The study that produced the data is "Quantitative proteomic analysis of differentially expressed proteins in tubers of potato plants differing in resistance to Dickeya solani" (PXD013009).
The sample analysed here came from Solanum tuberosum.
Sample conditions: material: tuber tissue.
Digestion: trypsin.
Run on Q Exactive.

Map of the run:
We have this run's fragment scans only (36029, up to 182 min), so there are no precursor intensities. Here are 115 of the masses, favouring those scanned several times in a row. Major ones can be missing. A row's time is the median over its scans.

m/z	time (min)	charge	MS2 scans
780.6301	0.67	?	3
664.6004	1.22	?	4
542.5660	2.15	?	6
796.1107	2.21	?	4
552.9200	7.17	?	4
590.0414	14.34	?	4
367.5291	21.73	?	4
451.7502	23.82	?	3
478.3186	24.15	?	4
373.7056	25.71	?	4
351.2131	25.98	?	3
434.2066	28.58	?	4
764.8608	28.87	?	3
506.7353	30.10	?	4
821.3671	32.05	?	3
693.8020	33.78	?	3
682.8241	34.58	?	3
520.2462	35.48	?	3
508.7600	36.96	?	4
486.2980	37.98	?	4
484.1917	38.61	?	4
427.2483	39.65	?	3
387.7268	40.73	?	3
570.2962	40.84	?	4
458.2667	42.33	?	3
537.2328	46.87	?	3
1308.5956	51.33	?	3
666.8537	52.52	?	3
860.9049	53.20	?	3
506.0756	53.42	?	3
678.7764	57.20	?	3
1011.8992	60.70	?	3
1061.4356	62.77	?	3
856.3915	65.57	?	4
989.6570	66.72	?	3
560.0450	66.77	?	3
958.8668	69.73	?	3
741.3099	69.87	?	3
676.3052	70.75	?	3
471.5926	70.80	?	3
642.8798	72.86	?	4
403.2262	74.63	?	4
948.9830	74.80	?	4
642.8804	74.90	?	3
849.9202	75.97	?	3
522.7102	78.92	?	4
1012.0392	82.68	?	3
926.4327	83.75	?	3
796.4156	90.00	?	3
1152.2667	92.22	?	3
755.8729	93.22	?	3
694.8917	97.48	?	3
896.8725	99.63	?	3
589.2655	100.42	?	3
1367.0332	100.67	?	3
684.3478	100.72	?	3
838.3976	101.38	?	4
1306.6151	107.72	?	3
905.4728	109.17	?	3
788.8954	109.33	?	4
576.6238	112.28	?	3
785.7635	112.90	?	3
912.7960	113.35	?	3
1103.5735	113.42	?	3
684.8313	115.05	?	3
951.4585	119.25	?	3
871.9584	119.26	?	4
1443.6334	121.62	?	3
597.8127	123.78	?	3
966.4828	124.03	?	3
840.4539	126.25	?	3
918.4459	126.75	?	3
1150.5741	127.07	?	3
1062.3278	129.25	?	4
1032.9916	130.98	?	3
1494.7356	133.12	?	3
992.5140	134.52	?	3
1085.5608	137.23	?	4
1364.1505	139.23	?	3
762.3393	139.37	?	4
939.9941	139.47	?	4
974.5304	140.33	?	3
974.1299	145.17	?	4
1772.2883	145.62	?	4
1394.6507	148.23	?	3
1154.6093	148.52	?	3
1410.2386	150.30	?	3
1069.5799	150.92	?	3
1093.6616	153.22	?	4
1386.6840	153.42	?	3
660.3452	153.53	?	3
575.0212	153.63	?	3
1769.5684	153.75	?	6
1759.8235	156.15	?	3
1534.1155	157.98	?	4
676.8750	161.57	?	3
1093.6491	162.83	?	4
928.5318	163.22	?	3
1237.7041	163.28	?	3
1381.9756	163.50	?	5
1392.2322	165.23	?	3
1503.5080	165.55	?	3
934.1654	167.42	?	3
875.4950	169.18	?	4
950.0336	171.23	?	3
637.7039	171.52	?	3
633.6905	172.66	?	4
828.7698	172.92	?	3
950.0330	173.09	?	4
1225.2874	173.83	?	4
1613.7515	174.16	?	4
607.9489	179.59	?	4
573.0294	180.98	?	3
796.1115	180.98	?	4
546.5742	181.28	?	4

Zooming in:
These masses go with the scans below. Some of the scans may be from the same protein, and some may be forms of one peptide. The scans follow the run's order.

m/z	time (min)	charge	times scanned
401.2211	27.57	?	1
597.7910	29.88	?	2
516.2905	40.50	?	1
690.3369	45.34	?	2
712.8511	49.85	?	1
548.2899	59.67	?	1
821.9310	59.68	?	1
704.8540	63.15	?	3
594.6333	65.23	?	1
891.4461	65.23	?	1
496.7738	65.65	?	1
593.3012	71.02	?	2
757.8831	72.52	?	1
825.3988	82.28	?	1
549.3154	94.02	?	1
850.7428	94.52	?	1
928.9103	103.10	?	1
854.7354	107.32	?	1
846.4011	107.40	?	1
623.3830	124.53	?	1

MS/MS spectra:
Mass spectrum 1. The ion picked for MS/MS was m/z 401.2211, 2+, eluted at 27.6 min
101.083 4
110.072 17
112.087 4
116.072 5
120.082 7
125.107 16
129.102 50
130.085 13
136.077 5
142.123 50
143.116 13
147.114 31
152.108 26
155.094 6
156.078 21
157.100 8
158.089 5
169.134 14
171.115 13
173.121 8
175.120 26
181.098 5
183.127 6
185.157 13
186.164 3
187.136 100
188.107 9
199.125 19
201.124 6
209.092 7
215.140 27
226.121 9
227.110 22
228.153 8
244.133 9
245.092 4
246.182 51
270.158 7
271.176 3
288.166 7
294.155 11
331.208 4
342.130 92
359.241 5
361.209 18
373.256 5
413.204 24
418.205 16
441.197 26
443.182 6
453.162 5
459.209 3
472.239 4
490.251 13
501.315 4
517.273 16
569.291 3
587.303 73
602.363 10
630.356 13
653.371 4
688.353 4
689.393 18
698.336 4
What each peak is: 129.10 -> y1-H2O+, 130.09 -> y1-NH3+, 147.11 -> y1+, 215.14 -> b2+, 246.18 -> y2+, 294.16 -> y5++, 342.13 -> internal PED, 361.21 -> y3+, 441.20 -> internal PEDV, 472.24 -> y4-H2O+, 490.25 -> y4+, 569.29 -> y5-H2O+, 587.30 -> y5+, 688.35 -> y6+
Candidate: LTPEDVK, probability 99%
From: a variant or close relative of Aldo/keto reductase (LOC102596401, M1A7Q3)

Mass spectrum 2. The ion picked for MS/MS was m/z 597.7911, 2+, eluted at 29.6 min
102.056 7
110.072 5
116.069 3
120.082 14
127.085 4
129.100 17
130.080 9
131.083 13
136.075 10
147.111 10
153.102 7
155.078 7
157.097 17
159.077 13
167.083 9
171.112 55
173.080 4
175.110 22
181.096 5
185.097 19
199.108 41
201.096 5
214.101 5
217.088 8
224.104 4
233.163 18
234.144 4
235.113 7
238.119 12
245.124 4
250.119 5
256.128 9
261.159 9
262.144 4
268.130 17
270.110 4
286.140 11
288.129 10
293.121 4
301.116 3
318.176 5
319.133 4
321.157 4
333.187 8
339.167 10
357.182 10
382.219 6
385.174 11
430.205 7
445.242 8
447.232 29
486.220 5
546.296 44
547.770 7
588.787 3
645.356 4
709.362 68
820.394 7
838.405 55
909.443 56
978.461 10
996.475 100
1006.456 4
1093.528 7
What each peak is: 102.06 -> Imm-E, 131.08 -> internal SA-CO, 136.08 -> Imm-Y, 159.08 -> internal SA, 171.11 -> a2+, 181.10 -> b2-H2O+, 199.11 -> b2+, 238.12 -> internal PSA-H2O, 245.12 -> y2-NH3+, 256.13 -> internal PSA, 268.13 -> b3-H2O+, 286.14 -> b3+, 333.19 -> y3+, 339.17 -> b4-H2O+, 385.17 -> internal PSAE, 430.21 -> y4-NH3+, 447.23 -> y4+, 486.22 -> b5+, 546.30 -> y5+, 588.79 -> precursor-H2O++, 709.36 -> y6+, 820.39 -> y7-H2O+, 838.41 -> y7+, 909.44 -> y8+, 978.46 -> y9-H2O+, 996.48 -> y9+, 1093.53 -> y10+
Candidate: TPSAEYVNASR, probability 99%
From: Translation elongation factor EF1B beta/delta subunit guanine nucleotide exchange domain-containing protein (KY290_032644, A0ABQ7UCM7)

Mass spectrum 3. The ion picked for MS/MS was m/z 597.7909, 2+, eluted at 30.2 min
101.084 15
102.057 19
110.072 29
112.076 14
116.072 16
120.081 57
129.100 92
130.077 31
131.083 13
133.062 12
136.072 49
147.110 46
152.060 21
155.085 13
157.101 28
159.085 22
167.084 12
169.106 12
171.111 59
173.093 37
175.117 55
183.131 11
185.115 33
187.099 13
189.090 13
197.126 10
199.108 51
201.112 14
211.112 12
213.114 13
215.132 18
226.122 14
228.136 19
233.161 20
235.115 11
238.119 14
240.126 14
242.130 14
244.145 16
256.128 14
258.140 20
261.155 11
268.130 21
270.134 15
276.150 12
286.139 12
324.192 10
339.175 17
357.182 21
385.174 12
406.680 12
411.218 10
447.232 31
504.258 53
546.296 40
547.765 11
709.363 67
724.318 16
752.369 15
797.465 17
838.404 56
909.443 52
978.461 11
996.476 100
Same precursor as scan 2. Recurring here: scan 2's b2+, b3+, y4+, y5+, y6+, y7+, y8+ and y9+.
What each peak is: 171.11 -> a2+, 175.12 -> y1+, 199.11 -> b2+, 238.12 -> internal PSA-H2O, 244.15 -> y2-H2O+, 256.13 -> internal PSA, 258.14 -> a3+, 268.13 -> b3-H2O+, 286.14 -> b3+, 357.18 -> b4+, 385.17 -> internal PSAE, 447.23 -> y4+, 546.30 -> y5+, 709.36 -> y6+, 838.40 -> y7+, 909.44 -> y8+, 978.46 -> y9-H2O+, 996.48 -> y9+
Candidate: TPSAEYVNASR, probability 99%
From: Translation elongation factor EF1B beta/delta subunit guanine nucleotide exchange domain-containing protein (KY290_032644, A0ABQ7UCM7)

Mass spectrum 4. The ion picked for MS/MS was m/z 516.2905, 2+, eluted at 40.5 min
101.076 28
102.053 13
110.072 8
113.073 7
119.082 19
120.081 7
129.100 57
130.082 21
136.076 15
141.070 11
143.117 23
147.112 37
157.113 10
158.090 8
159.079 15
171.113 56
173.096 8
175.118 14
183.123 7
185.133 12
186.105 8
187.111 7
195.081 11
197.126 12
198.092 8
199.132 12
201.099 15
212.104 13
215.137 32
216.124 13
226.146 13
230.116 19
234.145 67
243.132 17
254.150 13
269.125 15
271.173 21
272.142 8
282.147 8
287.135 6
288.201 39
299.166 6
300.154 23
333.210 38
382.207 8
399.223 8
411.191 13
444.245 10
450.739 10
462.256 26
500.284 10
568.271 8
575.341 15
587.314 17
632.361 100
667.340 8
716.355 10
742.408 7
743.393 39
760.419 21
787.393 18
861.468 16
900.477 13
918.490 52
What each peak is: 143.12 -> a2+, 147.11 -> y1+, 171.11 -> b2+, 215.14 -> internal LE-CO, 234.15 -> y2+, 243.13 -> internal LE, 254.15 -> b3-H2O+, 269.13 -> internal GTQ-H2O, 282.15 -> internal GLE-H2O, 287.14 -> internal GTQ, 300.15 -> internal GLE, 333.21 -> y3+, 382.21 -> b4-H2O+, 399.22 -> internal GLEV, 444.25 -> y4-H2O+, 450.74 -> y9-H2O++, 462.26 -> y4+, 575.34 -> y5+, 632.36 -> y6+, 742.41 -> y7-H2O+, 743.39 -> y7-NH3+, 760.42 -> y7+, 861.47 -> y8+, 900.48 -> y9-H2O+, 918.49 -> y9+
Candidate: LGTQGLEVSK, probability 99%
From: Aldo/keto reductase (LOC102596401, M1A7Q3)

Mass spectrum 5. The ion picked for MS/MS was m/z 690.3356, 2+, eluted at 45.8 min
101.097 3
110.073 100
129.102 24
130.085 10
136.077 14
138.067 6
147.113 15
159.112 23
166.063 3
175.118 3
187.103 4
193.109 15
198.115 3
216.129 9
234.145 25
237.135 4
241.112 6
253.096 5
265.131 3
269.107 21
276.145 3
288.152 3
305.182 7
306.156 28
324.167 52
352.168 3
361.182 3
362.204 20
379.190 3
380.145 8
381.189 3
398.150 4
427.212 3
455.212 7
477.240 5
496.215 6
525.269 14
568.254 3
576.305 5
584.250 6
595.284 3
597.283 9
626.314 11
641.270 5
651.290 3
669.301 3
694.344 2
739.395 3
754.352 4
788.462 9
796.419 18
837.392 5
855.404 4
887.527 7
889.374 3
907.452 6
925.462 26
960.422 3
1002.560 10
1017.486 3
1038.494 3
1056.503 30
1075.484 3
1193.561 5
What each peak is: 110.07 -> Imm-H, 129.10 -> y1-H2O+, 130.09 -> y1-NH3+, 136.08 -> Imm-Y, 147.11 -> y1+, 159.11 -> a2+, 234.15 -> y2+, 237.14 -> internal VH, 241.11 -> internal HM-CO, 269.11 -> internal HM, 288.15 -> y3-NH3+, 305.18 -> y3+, 306.16 -> b3-H2O+, 324.17 -> b3+, 362.20 -> y4+, 398.15 -> internal HME, 427.21 -> a4+, 455.21 -> b4+, 525.27 -> y5+, 584.25 -> b5+, 597.28 -> y11++, 626.31 -> y6+, 641.27 -> b6+, 739.40 -> y7+, 754.35 -> b7+, 796.42 -> y8+, 837.39 -> b8-H2O+, 855.40 -> b8+, 907.45 -> y9-H2O+, 925.46 -> y9+, 1038.49 -> y10-H2O+, 1056.50 -> y10+, 1075.48 -> b10+, 1193.56 -> y11+
Candidate: SVHMEGLTYGASK, probability 99%
From: Translation elongation factor EF1B beta/delta subunit guanine nucleotide exchange domain-containing protein (KY290_032644, A0ABQ7UCM7)

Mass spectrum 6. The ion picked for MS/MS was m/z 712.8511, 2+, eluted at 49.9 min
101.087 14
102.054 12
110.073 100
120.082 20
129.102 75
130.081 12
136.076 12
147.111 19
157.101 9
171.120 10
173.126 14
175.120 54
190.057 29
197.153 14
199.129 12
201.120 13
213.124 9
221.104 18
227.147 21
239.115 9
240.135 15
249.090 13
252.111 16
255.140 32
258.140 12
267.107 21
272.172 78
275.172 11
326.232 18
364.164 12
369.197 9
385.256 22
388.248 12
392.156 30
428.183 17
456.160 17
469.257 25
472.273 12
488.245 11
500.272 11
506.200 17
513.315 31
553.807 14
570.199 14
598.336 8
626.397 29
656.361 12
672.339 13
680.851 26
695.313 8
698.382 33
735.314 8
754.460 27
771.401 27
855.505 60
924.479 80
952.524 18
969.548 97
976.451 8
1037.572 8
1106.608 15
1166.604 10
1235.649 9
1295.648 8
What each peak is: 102.05 -> Imm-E, 110.07 -> Imm-H, 175.12 -> y1+, 239.12 -> internal EH-CO, 252.11 -> internal HN, 267.11 -> internal EH, 272.17 -> y2+, 385.26 -> y3+, 392.16 -> b3-CH4SO+, 456.16 -> b3+, 506.20 -> b4-CH4SO+, 513.32 -> y4+, 553.81 -> y9++, 570.20 -> b4+, 626.40 -> y5+, 680.85 -> precursor-CH4SO++, 754.46 -> y6+, 855.51 -> y7+, 952.52 -> y8-NH3+, 969.55 -> y8+, 976.45 -> b8-CH4SO+, 1106.61 -> y9+, 1235.65 -> y10+
Candidate: (ac)-M(ox)EHNTQIQIPR, probability 99%
From: Aldo/keto reductase (LOC102596401, M1A7Q3)

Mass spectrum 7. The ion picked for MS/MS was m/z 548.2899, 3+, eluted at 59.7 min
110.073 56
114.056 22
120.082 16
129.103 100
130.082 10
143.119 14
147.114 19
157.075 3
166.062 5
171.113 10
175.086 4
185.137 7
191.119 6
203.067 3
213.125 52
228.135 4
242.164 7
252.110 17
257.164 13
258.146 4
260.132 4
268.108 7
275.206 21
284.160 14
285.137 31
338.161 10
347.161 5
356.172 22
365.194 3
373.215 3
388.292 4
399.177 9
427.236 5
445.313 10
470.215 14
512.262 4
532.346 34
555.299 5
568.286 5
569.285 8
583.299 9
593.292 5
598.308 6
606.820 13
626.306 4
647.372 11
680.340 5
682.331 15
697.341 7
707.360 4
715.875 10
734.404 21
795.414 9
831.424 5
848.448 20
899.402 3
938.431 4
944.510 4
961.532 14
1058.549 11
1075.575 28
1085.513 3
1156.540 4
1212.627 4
What each peak is: 110.07 -> Imm-H, 114.06 -> b1+, 120.08 -> Imm-F, 129.10 -> y1-H2O+, 143.12 -> internal VA-CO, 147.11 -> y1+, 171.11 -> internal VA, 203.07 -> internal SD, 213.13 -> b2+, 228.14 -> internal NL, 252.11 -> internal HN, 258.15 -> internal SGL, 275.21 -> y2+, 284.16 -> b3+, 285.14 -> internal FH, 356.17 -> internal AFH, 365.19 -> internal HNL, 388.29 -> y3+, 399.18 -> internal FHN, 445.31 -> y4+, 470.22 -> internal AFHN, 512.26 -> internal FHNL, 532.35 -> y5+, 568.29 -> b5+, 598.31 -> y11-NH3++, 606.82 -> y11++, 647.37 -> y6+, 682.33 -> b6+, 707.36 -> y13-NH3++, 715.88 -> y13++, 734.40 -> y7+, 795.41 -> b7+, 831.42 -> y8-NH3+, 848.45 -> y8+, 944.51 -> y9-NH3+, 961.53 -> y9+, 1058.55 -> y10-NH3+, 1075.58 -> y10+, 1212.63 -> y11+
Candidate: (ac)-AVAFHNLNSDSGLKK, probability 99%
From: Translation elongation factor EF1B beta/delta subunit guanine nucleotide exchange domain-containing protein (KY290_032644, A0ABQ7UCM7)

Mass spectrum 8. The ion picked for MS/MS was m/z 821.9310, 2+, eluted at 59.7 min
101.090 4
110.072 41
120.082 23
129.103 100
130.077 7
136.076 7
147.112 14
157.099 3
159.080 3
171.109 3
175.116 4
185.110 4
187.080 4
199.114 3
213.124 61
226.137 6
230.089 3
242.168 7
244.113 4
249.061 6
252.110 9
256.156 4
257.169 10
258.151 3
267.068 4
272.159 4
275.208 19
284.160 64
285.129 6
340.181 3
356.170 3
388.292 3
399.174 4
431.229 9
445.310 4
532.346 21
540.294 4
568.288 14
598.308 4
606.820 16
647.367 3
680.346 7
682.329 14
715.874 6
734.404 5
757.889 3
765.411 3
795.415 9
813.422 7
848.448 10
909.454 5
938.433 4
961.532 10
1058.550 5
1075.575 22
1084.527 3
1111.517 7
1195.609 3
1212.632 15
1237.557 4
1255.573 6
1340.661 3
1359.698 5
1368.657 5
Same neutral mass as scan 7, in a different charge state and at about the same time. The peaks in common include scan 7's y6+, y7+, y8+, y9+, y10+, y11+, y11++ and y13++.
What each peak is: 110.07 -> Imm-H, 120.08 -> Imm-F, 129.10 -> y1-H2O+, 147.11 -> y1+, 213.12 -> b2+, 252.11 -> internal HN, 275.21 -> y2+, 284.16 -> b3+, 356.17 -> internal AFH, 388.29 -> y3+, 431.23 -> b4+, 445.31 -> y4+, 532.35 -> y5+, 540.29 -> a5+, 568.29 -> b5+, 598.31 -> y11-NH3++, 606.82 -> y11++, 647.37 -> y6+, 682.33 -> b6+, 715.87 -> y13++, 734.40 -> y7+, 765.41 -> y14++, 795.42 -> b7+, 813.42 -> precursor-NH3++, 848.45 -> y8+, 909.45 -> b8+, 961.53 -> y9+, 1058.55 -> y10-NH3+, 1075.58 -> y10+, 1111.52 -> b10+, 1195.61 -> y11-NH3+, 1212.63 -> y11+, 1237.56 -> b12-H2O+, 1255.57 -> b12+, 1340.66 -> a13+, 1359.70 -> y12+, 1368.66 -> b13+
Candidate: (ac)-AVAFHNLNSDSGLKK, probability 99%
From: Translation elongation factor EF1B beta/delta subunit guanine nucleotide exchange domain-containing protein (KY290_032644, A0ABQ7UCM7)

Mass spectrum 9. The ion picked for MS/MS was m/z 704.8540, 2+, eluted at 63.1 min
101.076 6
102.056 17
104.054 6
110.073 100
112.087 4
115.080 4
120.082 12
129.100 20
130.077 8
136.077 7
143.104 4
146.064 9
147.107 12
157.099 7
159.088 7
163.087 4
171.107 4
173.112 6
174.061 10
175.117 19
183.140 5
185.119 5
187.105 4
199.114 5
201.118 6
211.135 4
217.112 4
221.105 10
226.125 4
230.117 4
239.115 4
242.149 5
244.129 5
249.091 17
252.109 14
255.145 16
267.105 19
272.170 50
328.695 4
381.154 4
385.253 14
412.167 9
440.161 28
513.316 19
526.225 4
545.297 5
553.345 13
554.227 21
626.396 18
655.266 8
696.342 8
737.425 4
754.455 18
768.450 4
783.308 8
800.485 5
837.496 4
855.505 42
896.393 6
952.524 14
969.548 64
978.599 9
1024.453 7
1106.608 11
Compared with scan 6, the neutral mass is about 15.99 Da lighter. Shared peaks include scan 6's y2+, y3+, y4+, y5+, y6+, y7+, y8+ and y9+. Shifted by that mass: that scan's b3+ to 440.16.
What each peak is: 102.06 -> Imm-E, 104.05 -> Imm-M, 110.07 -> Imm-H, 112.09 -> Imm-R-NH3, 146.06 -> a1+, 174.06 -> b1+, 175.12 -> y1+, 242.15 -> internal QI, 252.11 -> internal HN, 255.15 -> y2-NH3+, 272.17 -> y2+, 381.15 -> internal EHN, 385.25 -> y3+, 412.17 -> a3+, 440.16 -> b3+, 513.32 -> y4+, 545.30 -> y9-NH3++, 626.40 -> y5+, 696.34 -> precursor-NH3++, 737.43 -> y6-NH3+, 754.46 -> y6+, 783.31 -> b6+, 837.50 -> y7-H2O+, 855.51 -> y7+, 896.39 -> b7+, 952.52 -> y8-NH3+, 969.55 -> y8+, 1024.45 -> b8+, 1106.61 -> y9+
Candidate: (ac)-MEHNTQIQIPR, probability 99%
From: Aldo/keto reductase (LOC102596401, M1A7Q3)

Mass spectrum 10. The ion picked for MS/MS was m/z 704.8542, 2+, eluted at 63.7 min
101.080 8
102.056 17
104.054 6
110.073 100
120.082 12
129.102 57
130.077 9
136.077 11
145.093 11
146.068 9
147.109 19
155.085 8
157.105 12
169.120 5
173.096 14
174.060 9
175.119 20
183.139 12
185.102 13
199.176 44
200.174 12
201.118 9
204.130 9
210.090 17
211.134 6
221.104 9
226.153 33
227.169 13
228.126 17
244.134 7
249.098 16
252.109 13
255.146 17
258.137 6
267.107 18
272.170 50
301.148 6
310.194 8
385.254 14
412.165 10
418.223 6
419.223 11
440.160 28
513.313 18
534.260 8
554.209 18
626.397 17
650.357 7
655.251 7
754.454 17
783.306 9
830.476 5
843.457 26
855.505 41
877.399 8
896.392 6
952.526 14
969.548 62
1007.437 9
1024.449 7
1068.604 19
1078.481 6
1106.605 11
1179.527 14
Same precursor as scan 9. Recurring here: that scan's y2+, y3+, y4+, y5+, y6+, y7+, y8+ and y9+.
What each peak is: 102.06 -> Imm-E, 104.05 -> Imm-M, 110.07 -> Imm-H, 174.06 -> b1+, 175.12 -> y1+, 249.10 -> internal EH-H2O, 252.11 -> internal HN, 255.15 -> y2-NH3+, 267.11 -> internal EH, 272.17 -> y2+, 385.25 -> y3+, 412.17 -> a3+, 440.16 -> b3+, 513.31 -> y4+, 554.21 -> b4+, 626.40 -> y5+, 655.25 -> b5+, 754.45 -> y6+, 783.31 -> b6+, 855.51 -> y7+, 896.39 -> b7+, 952.53 -> y8-NH3+, 969.55 -> y8+, 1024.45 -> b8+, 1106.61 -> y9+
Candidate: (ac)-MEHNTQIQIPR, probability 99%
From: Aldo/keto reductase (LOC102596401, M1A7Q3)

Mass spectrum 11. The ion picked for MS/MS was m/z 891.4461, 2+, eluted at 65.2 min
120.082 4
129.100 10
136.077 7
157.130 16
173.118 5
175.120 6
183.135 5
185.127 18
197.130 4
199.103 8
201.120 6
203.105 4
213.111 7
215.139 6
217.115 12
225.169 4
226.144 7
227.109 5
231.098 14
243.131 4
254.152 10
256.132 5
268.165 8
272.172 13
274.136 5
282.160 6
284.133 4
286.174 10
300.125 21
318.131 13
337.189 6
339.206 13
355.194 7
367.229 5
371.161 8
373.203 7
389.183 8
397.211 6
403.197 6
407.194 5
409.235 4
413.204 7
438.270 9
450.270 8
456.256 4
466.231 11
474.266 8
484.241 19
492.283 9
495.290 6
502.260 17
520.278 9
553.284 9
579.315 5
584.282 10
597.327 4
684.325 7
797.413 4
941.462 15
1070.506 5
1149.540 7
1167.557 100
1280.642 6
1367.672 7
What each peak is: 175.12 -> y1+, 185.13 -> b2+, 197.13 -> internal IT-H2O, 215.14 -> internal IT, 231.10 -> internal TE, 268.17 -> b3-H2O+, 272.17 -> y2+, 286.17 -> b3+, 318.13 -> internal TES, 389.18 -> internal GSLM, 397.21 -> b4-H2O+, 409.24 -> y3+, 484.24 -> b5-H2O+, 553.28 -> y5+, 584.28 -> y11++, 597.33 -> b6-H2O+, 684.33 -> y6+, 797.41 -> y7+, 941.46 -> y9+, 1070.51 -> y10+, 1149.54 -> y11-H2O+, 1167.56 -> y11+, 1280.64 -> y12+, 1367.67 -> y13+
Candidate: AITESLPEGSLMGSHPR, probability 99%
From: a variant or close relative of Aldo/keto reductase (LOC102596401, M1A7Q3)

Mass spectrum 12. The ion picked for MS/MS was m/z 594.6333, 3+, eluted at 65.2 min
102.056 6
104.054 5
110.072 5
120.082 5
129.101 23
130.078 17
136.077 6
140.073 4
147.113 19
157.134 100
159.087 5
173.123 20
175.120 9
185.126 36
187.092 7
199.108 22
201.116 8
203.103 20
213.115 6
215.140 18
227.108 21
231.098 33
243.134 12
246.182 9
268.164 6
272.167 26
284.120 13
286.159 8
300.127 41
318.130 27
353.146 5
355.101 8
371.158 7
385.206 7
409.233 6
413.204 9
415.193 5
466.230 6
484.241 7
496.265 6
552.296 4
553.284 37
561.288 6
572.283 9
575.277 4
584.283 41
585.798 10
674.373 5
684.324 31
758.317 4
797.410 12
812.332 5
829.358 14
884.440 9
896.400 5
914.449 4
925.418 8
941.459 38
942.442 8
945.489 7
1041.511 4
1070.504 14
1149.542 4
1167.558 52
The same neutral mass as scan 11, at another charge and at about the same time. Recurring here: that scan's y3+, y5+, y6+, y7+, y9+, y10+, y11+ and y11++.
What each peak is: 102.06 -> Imm-E, 104.05 -> Imm-M, 110.07 -> Imm-H, 157.13 -> a2+, 175.12 -> y1+, 185.13 -> b2+, 203.10 -> internal TE-CO, 215.14 -> internal IT, 231.10 -> internal TE, 268.16 -> b3-H2O+, 272.17 -> y2+, 318.13 -> internal TES, 371.16 -> internal PEGS, 409.23 -> y3+, 484.24 -> b5-H2O+, 496.27 -> y4+, 553.28 -> y5+, 575.28 -> y11-H2O++, 584.28 -> y11++, 684.32 -> y6+, 797.41 -> y7+, 884.44 -> y8+, 941.46 -> y9+, 1070.50 -> y10+, 1149.54 -> y11-H2O+, 1167.56 -> y11+
Candidate: AITESLPEGSLMGSHPR, probability 99%
From: a variant or close relative of Aldo/keto reductase (LOC102596401, M1A7Q3)

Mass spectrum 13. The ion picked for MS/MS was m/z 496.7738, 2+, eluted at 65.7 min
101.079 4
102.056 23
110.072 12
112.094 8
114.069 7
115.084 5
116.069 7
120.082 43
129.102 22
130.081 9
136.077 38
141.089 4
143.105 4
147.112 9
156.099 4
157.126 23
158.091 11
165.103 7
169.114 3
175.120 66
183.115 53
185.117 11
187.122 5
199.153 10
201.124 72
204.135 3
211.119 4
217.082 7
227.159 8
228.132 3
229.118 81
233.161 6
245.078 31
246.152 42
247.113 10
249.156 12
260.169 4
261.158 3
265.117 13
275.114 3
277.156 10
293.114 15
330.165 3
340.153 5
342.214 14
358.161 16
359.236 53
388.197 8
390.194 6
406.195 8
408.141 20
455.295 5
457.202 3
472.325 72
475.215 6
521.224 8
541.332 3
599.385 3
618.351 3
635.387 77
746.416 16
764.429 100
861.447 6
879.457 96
What each peak is: 102.06 -> Imm-E, 136.08 -> Imm-Y, 158.09 -> y1-NH3+, 175.12 -> y1+, 201.12 -> a2+, 217.08 -> internal DE-CO, 229.12 -> b2+, 245.08 -> internal DE, 246.15 -> y2+, 265.12 -> internal EY-CO, 277.16 -> internal YL, 293.11 -> internal EY, 330.17 -> a3+, 340.15 -> b3-H2O+, 342.21 -> y3-NH3+, 358.16 -> b3+, 359.24 -> y3+, 406.20 -> internal EYL, 408.14 -> internal DEY, 455.30 -> y4-NH3+, 472.33 -> y4+, 521.22 -> b4+, 635.39 -> y5+, 746.42 -> y6-H2O+, 764.43 -> y6+, 861.45 -> y7-H2O+, 879.46 -> y7+
Candidate: LDEYLLAR, probability 99%
From: Translation elongation factor EF1B beta/delta subunit guanine nucleotide exchange domain-containing protein (KY290_032644, A0ABQ7UCM7)

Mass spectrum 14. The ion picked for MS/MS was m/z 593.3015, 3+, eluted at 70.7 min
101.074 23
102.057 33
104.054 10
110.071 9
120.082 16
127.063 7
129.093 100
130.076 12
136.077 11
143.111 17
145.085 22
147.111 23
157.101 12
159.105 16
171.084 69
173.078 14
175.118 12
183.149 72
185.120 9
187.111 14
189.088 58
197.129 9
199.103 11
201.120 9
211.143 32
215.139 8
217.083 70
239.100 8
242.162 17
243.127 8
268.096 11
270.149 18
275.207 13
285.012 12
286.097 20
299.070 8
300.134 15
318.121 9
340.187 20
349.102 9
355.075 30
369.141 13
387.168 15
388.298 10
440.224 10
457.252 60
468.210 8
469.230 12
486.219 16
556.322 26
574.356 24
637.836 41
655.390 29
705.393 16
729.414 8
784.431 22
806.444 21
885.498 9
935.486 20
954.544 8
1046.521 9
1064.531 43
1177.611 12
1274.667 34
What each peak is: 104.05 -> Imm-M, 147.11 -> y1+, 189.09 -> a2+, 217.08 -> b2+, 275.21 -> y2+, 340.19 -> internal PIE, 469.23 -> internal PIEE, 486.22 -> b5-H2O+, 574.36 -> y5+, 637.84 -> y11++, 705.39 -> y6+, 806.44 -> y7+, 935.49 -> y8+, 1046.52 -> y9-H2O+, 1064.53 -> y9+, 1177.61 -> y10+, 1274.67 -> y11+
Candidate: TDTSVPIEETMGELKK, probability 99%
From: Aldo/keto reductase (LOC102596401, M1A7Q3)

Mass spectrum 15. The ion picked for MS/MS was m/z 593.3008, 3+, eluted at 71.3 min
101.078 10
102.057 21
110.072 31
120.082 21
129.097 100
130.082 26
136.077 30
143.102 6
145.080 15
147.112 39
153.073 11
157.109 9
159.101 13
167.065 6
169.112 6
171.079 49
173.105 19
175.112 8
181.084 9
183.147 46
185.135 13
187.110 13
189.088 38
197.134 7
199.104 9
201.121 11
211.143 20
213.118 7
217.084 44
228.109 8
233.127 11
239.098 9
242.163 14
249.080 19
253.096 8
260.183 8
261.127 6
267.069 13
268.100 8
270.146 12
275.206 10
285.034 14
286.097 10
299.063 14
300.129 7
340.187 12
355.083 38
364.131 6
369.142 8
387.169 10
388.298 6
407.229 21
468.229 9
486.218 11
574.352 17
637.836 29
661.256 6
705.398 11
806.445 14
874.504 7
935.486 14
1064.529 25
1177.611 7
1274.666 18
Same precursor as scan 14. The peaks in common include scan 14's y5+, y6+, y7+, y8+, y9+, y10+, y11+ and y11++.
What each peak is: 147.11 -> y1+, 189.09 -> a2+, 217.08 -> b2+, 275.21 -> y2+, 340.19 -> internal PIE, 388.30 -> y3+, 486.22 -> b5-H2O+, 574.35 -> y5+, 637.84 -> y11++, 705.40 -> y6+, 806.45 -> y7+, 935.49 -> y8+, 1064.53 -> y9+, 1177.61 -> y10+, 1274.67 -> y11+
Candidate: TDTSVPIEETMGELKK, probability 99%
From: Aldo/keto reductase (LOC102596401, M1A7Q3)

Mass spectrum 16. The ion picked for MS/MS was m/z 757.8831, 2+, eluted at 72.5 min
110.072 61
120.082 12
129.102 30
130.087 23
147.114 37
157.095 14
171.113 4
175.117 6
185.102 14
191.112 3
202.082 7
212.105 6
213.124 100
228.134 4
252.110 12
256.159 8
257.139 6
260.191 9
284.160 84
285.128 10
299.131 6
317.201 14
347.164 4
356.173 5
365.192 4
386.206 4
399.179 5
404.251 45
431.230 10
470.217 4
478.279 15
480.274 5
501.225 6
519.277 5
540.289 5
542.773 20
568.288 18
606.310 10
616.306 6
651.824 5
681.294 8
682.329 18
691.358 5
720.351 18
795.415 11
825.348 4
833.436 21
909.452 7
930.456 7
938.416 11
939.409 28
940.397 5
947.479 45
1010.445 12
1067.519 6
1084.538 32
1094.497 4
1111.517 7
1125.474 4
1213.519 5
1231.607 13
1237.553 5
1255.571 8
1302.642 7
Against scan 8, the neutral mass is about 128.10 Da lighter. Shared peaks include that scan's b4+, b5+, b6+, b7+, b8+, b10+, b12+ and y1+. Shifted by that mass: scan 8's y5+ to 404.25 (y4+ here), y6+ to 519.28 (y5+ here), y7+ to 606.31 (y6+ here), y8+ to 720.35 (y7+ here), y9+ to 833.44 (y8+ here).
What each peak is: 110.07 -> Imm-H, 120.08 -> Imm-F, 129.10 -> y1-H2O+, 130.09 -> y1-NH3+, 147.11 -> y1+, 171.11 -> internal VA, 202.08 -> internal NS, 213.12 -> b2+, 228.13 -> internal NL, 252.11 -> internal HN, 284.16 -> b3+, 356.17 -> internal AFH, 365.19 -> internal HNL, 399.18 -> internal FHN, 404.25 -> y4+, 431.23 -> b4+, 470.22 -> internal AFHN, 519.28 -> y5+, 540.29 -> a5+, 542.77 -> y10++, 568.29 -> b5+, 606.31 -> y6+, 616.31 -> y11++, 651.82 -> y12++, 682.33 -> b6+, 720.35 -> y7+, 795.42 -> b7+, 833.44 -> y8+, 909.45 -> b8+, 930.46 -> y9-NH3+, 947.48 -> y9+, 1067.52 -> y10-NH3+, 1084.54 -> y10+, 1094.50 -> b10-NH3+, 1111.52 -> b10+, 1231.61 -> y11+, 1237.55 -> b12-H2O+, 1255.57 -> b12+, 1302.64 -> y12+
Candidate: (ac)-AVAFHNLNSDSGLK, probability 99%
From: Translation elongation factor EF1B beta/delta subunit guanine nucleotide exchange domain-containing protein (KY290_032644, A0ABQ7UCM7)

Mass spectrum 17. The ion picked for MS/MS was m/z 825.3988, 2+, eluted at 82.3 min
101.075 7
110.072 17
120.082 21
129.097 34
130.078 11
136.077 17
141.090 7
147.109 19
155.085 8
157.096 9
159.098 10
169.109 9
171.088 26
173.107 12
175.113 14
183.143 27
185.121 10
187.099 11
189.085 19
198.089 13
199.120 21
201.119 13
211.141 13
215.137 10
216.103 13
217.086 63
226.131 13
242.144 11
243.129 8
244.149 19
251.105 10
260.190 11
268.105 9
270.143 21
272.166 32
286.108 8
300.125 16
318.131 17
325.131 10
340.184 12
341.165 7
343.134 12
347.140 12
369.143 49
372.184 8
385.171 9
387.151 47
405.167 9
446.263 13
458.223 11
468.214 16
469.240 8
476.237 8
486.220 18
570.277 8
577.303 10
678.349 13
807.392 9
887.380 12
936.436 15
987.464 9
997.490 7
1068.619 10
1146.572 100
Relative to scan 15, the neutral mass is about 128.10 Da lighter. The peaks in common include that scan's b2+. Moved by the same mass: that scan's y5+ to 446.26 (y4+ here), y6+ to 577.30 (y5+ here), y7+ to 678.35 (y6+ here), y8+ to 807.39 (y7+ here), y9+ to 936.44 (y8+ here).
What each peak is: 189.09 -> a2+, 217.09 -> b2+, 300.13 -> b3-H2O+, 318.13 -> b3+, 387.15 -> b4-H2O+, 405.17 -> b4+, 446.26 -> y4+, 486.22 -> b5-H2O+, 570.28 -> internal PIEET, 577.30 -> y5+, 678.35 -> y6+, 807.39 -> y7+, 936.44 -> y8+, 1146.57 -> y10+
Candidate: TDTSVPIEETMGELK, probability 99%
From: Aldo/keto reductase (LOC102596401, M1A7Q3)

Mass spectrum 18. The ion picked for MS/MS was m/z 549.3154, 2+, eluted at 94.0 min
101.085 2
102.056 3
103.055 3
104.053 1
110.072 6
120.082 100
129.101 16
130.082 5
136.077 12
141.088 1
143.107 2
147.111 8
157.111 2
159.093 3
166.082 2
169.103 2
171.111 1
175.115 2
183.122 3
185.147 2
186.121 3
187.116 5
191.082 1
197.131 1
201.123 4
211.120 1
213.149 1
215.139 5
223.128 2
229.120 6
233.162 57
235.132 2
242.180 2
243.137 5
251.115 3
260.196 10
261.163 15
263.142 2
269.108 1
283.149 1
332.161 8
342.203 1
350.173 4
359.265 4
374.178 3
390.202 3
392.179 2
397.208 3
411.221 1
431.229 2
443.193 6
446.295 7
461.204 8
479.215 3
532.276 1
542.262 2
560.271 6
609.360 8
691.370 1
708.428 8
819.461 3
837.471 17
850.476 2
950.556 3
What each peak is: 102.06 -> Imm-E, 120.08 -> Imm-F, 129.10 -> y1-H2O+, 136.08 -> Imm-Y, 147.11 -> y1+, 201.12 -> internal EV-CO, 215.14 -> y4-NH3++, 229.12 -> internal EV, 233.16 -> a2+, 260.20 -> y2+, 332.16 -> internal VYS-H2O, 342.20 -> internal LEV, 350.17 -> internal VYS, 359.27 -> y3+, 390.20 -> b3+, 392.18 -> internal EVY, 446.30 -> y4+, 479.22 -> internal EVYS, 609.36 -> y5+, 708.43 -> y6+, 819.46 -> y7-H2O+, 837.47 -> y7+, 950.56 -> y8+
Candidate: FLEVYSVLK, probability 99%
From: Uncharacterized protein (KY290_012277, A0ABQ7W562)

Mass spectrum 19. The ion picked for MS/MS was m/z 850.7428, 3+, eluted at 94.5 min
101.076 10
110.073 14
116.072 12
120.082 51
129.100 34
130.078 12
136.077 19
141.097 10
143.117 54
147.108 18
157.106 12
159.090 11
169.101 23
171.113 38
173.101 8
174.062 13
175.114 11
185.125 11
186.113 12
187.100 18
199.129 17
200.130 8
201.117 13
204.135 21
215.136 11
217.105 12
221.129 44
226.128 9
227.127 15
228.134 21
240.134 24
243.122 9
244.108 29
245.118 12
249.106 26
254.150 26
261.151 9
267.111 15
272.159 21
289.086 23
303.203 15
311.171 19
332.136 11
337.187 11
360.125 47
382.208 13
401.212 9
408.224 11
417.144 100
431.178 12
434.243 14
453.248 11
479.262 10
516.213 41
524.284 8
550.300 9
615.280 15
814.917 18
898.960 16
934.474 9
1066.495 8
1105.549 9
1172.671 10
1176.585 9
What each peak is: 110.07 -> Imm-H, 120.08 -> Imm-F, 136.08 -> Imm-Y, 143.12 -> a2+, 171.11 -> b2+, 204.14 -> y2+, 254.15 -> b3-H2O+, 272.16 -> b3+, 303.20 -> y3+, 434.24 -> y4+, 1066.50 -> y19++
Candidate: GITFFDTANIYGHEGHNEIMVGK, probability 90%
From: a variant or close relative of Aldo/keto reductase (LOC102596401, M1A7Q3)

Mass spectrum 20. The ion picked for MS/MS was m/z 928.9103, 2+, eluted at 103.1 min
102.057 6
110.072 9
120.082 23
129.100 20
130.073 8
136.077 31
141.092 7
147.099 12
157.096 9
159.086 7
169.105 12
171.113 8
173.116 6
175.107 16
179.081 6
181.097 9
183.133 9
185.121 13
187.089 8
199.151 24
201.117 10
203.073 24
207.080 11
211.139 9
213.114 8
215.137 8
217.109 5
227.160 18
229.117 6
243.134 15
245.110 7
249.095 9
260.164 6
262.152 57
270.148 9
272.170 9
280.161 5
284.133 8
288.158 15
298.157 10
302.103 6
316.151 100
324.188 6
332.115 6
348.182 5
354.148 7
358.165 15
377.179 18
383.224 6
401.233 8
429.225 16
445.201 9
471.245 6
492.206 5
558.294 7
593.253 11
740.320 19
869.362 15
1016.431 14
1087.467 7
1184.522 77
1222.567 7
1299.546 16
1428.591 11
What each peak is: 120.08 -> Imm-F, 215.14 -> internal LE-CO, 229.12 -> internal DL, 243.13 -> internal LE, 262.15 -> y2+, 288.16 -> a3+, 316.15 -> b3+, 377.18 -> y3+, 471.25 -> internal DLLE, 492.21 -> y4+, 593.25 -> y5+, 740.32 -> y6+, 869.36 -> y7+, 1016.43 -> y8+, 1087.47 -> y9+, 1184.52 -> y10+, 1299.55 -> y11+, 1428.59 -> y12+
Candidate: SDLLEDPAFEFTDDSR, probability 99%
From: Uncharacterized protein (KY290_012277, A0ABQ7W562)

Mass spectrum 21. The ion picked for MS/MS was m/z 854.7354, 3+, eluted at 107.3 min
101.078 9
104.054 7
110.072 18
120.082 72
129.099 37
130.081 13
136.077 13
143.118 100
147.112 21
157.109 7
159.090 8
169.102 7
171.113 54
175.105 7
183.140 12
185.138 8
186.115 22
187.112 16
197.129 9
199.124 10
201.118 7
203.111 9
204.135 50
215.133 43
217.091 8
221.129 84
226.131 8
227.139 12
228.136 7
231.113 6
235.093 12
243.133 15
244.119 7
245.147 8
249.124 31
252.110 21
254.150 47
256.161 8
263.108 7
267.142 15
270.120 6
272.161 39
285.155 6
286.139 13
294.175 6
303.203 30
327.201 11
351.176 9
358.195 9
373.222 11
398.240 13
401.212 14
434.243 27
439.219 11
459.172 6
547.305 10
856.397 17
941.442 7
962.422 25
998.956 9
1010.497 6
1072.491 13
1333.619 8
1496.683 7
What each peak is: 104.05 -> Imm-M, 110.07 -> Imm-H, 120.08 -> Imm-F, 136.08 -> Imm-Y, 143.12 -> a2+, 147.11 -> y1+, 171.11 -> b2+, 204.14 -> y2+, 221.13 -> internal TF-CO, 231.11 -> internal TF-H2O, 243.13 -> internal EI, 249.12 -> internal TF, 254.15 -> b3-H2O+, 272.16 -> b3+, 285.16 -> internal ANV, 303.20 -> y3+, 434.24 -> y4+, 941.44 -> y17++, 998.96 -> y18++, 1010.50 -> y9+, 1072.49 -> y19++, 1333.62 -> y12+, 1496.68 -> y13+
Candidate: GITFFDTANVYGHEGYNEIMVGK, probability 99%
From: Aldo/keto reductase (LOC102596401, M1A7Q3)

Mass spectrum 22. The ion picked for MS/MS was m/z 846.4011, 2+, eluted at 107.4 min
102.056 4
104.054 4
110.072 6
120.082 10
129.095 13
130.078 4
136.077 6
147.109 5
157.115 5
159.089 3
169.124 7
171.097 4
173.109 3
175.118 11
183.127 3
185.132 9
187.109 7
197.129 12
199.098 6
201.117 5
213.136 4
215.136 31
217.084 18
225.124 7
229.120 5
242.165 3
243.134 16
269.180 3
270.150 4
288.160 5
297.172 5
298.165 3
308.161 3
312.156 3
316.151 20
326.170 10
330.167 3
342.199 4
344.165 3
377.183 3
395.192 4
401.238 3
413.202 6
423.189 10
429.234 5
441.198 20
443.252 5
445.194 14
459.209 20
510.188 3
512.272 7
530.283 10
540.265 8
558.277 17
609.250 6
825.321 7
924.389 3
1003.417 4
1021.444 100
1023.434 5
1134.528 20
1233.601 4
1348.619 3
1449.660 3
What each peak is: 102.06 -> a1+, 175.12 -> y1+, 215.14 -> a2+, 225.12 -> b2-H2O+, 243.13 -> b2+, 312.16 -> internal ISE-H2O, 316.15 -> internal IDS, 330.17 -> internal ISE, 429.23 -> internal IIDS, 510.19 -> y4+, 530.28 -> a5+, 540.27 -> b5-H2O+, 558.28 -> b5+, 609.25 -> y5+, 825.32 -> y7+, 1134.53 -> y10+, 1449.66 -> y13+
Candidate: EIIDSVPISEVC(mmts)GER, probability 85%
From: a variant or close relative of Aldo/keto reductase (LOC102596401, M1A7Q3)

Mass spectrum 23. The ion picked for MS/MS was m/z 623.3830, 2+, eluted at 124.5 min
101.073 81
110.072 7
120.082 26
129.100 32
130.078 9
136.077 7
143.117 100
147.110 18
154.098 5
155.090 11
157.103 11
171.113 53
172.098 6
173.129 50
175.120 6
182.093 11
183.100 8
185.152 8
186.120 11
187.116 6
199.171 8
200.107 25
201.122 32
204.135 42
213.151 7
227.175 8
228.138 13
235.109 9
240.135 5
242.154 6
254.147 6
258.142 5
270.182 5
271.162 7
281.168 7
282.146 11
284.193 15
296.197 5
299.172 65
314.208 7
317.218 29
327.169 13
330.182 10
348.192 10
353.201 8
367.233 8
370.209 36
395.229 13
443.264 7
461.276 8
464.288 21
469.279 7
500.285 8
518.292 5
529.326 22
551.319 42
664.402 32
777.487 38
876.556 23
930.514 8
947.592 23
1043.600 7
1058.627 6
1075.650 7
What each peak is: 120.08 -> Imm-F, 143.12 -> a2+, 171.11 -> b2+, 173.13 -> internal LS-CO, 201.12 -> internal LS, 204.14 -> y2+, 227.18 -> internal LL, 235.11 -> internal SF, 282.15 -> b3-NH3+, 296.20 -> internal LLS-H2O, 299.17 -> b3+, 314.21 -> internal LLS, 317.22 -> y3+, 330.18 -> internal LSF-H2O, 348.19 -> internal LSF, 370.21 -> b4+, 461.28 -> internal LLSF, 464.29 -> y4+, 469.28 -> b5+, 529.33 -> y10-H2O++, 551.32 -> y5+, 664.40 -> y6+, 777.49 -> y7+, 876.56 -> y8+, 947.59 -> y9+, 1058.63 -> y10-NH3+, 1075.65 -> y10+
Candidate: AVQAVLLSFLGK, probability 99%
From: Uncharacterized protein (KY290_012277, A0ABQ7W562)

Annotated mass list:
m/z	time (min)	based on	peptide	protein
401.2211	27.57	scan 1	LTPEDVK	a variant or close relative of Aldo/keto reductase (M1A7Q3)
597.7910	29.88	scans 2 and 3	TPSAEYVNASR	Translation elongation factor EF1B beta/delta subunit guanine nucleotide exchange domain-containing protein (A0ABQ7UCM7)
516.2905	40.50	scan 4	LGTQGLEVSK	Aldo/keto reductase (M1A7Q3)
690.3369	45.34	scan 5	SVHMEGLTYGASK	Translation elongation factor EF1B beta/delta subunit guanine nucleotide exchange domain-containing protein (A0ABQ7UCM7)
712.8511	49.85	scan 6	(ac)-M(ox)EHNTQIQIPR	Aldo/keto reductase (M1A7Q3)
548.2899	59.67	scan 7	(ac)-AVAFHNLNSDSGLKK	Translation elongation factor EF1B beta/delta subunit guanine nucleotide exchange domain-containing protein (A0ABQ7UCM7)
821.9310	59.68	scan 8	(ac)-AVAFHNLNSDSGLKK	Translation elongation factor EF1B beta/delta subunit guanine nucleotide exchange domain-containing protein (A0ABQ7UCM7)
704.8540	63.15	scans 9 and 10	(ac)-MEHNTQIQIPR	Aldo/keto reductase (M1A7Q3)
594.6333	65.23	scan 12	AITESLPEGSLMGSHPR	a variant or close relative of Aldo/keto reductase (M1A7Q3)
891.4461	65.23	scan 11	AITESLPEGSLMGSHPR	a variant or close relative of Aldo/keto reductase (M1A7Q3)
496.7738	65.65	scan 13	LDEYLLAR	Translation elongation factor EF1B beta/delta subunit guanine nucleotide exchange domain-containing protein (A0ABQ7UCM7)
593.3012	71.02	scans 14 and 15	TDTSVPIEETMGELKK	Aldo/keto reductase (M1A7Q3)
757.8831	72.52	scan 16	(ac)-AVAFHNLNSDSGLK	Translation elongation factor EF1B beta/delta subunit guanine nucleotide exchange domain-containing protein (A0ABQ7UCM7)
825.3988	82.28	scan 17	TDTSVPIEETMGELK	Aldo/keto reductase (M1A7Q3)
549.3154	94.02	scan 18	FLEVYSVLK	Uncharacterized protein (A0ABQ7W562)
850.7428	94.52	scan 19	GITFFDTANIYGHEGHNEIMVGK	a variant or close relative of Aldo/keto reductase (M1A7Q3)
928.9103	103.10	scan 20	SDLLEDPAFEFTDDSR	Uncharacterized protein (A0ABQ7W562)
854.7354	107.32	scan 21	GITFFDTANVYGHEGYNEIMVGK	Aldo/keto reductase (M1A7Q3)
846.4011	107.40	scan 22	EIIDSVPISEVC(mmts)GER	a variant or close relative of Aldo/keto reductase (M1A7Q3)
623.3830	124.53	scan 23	AVQAVLLSFLGK	Uncharacterized protein (A0ABQ7W562)

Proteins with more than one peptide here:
- Scans 1, 4, 6, 9, 10, 11, 12, 14, 15, 17, 19, 21 and 22: 9 peptides of Aldo/keto reductase (LOC102596401, M1A7Q3) or of its close relatives.
- Scans 2, 3, 5, 7, 8, 13 and 16: 5 peptides of Translation elongation factor EF1B beta/delta subunit guanine nucleotide exchange domain-containing protein (KY290_032644, A0ABQ7UCM7). These scans cover residues 2-24, 46-56 and 168-180 of its 234 residues.
- Scans 18, 20 and 23: 3 peptides of Uncharacterized protein (KY290_012277, A0ABQ7W562). These scans cover residues 8-32 and 325-336 of its 342 residues.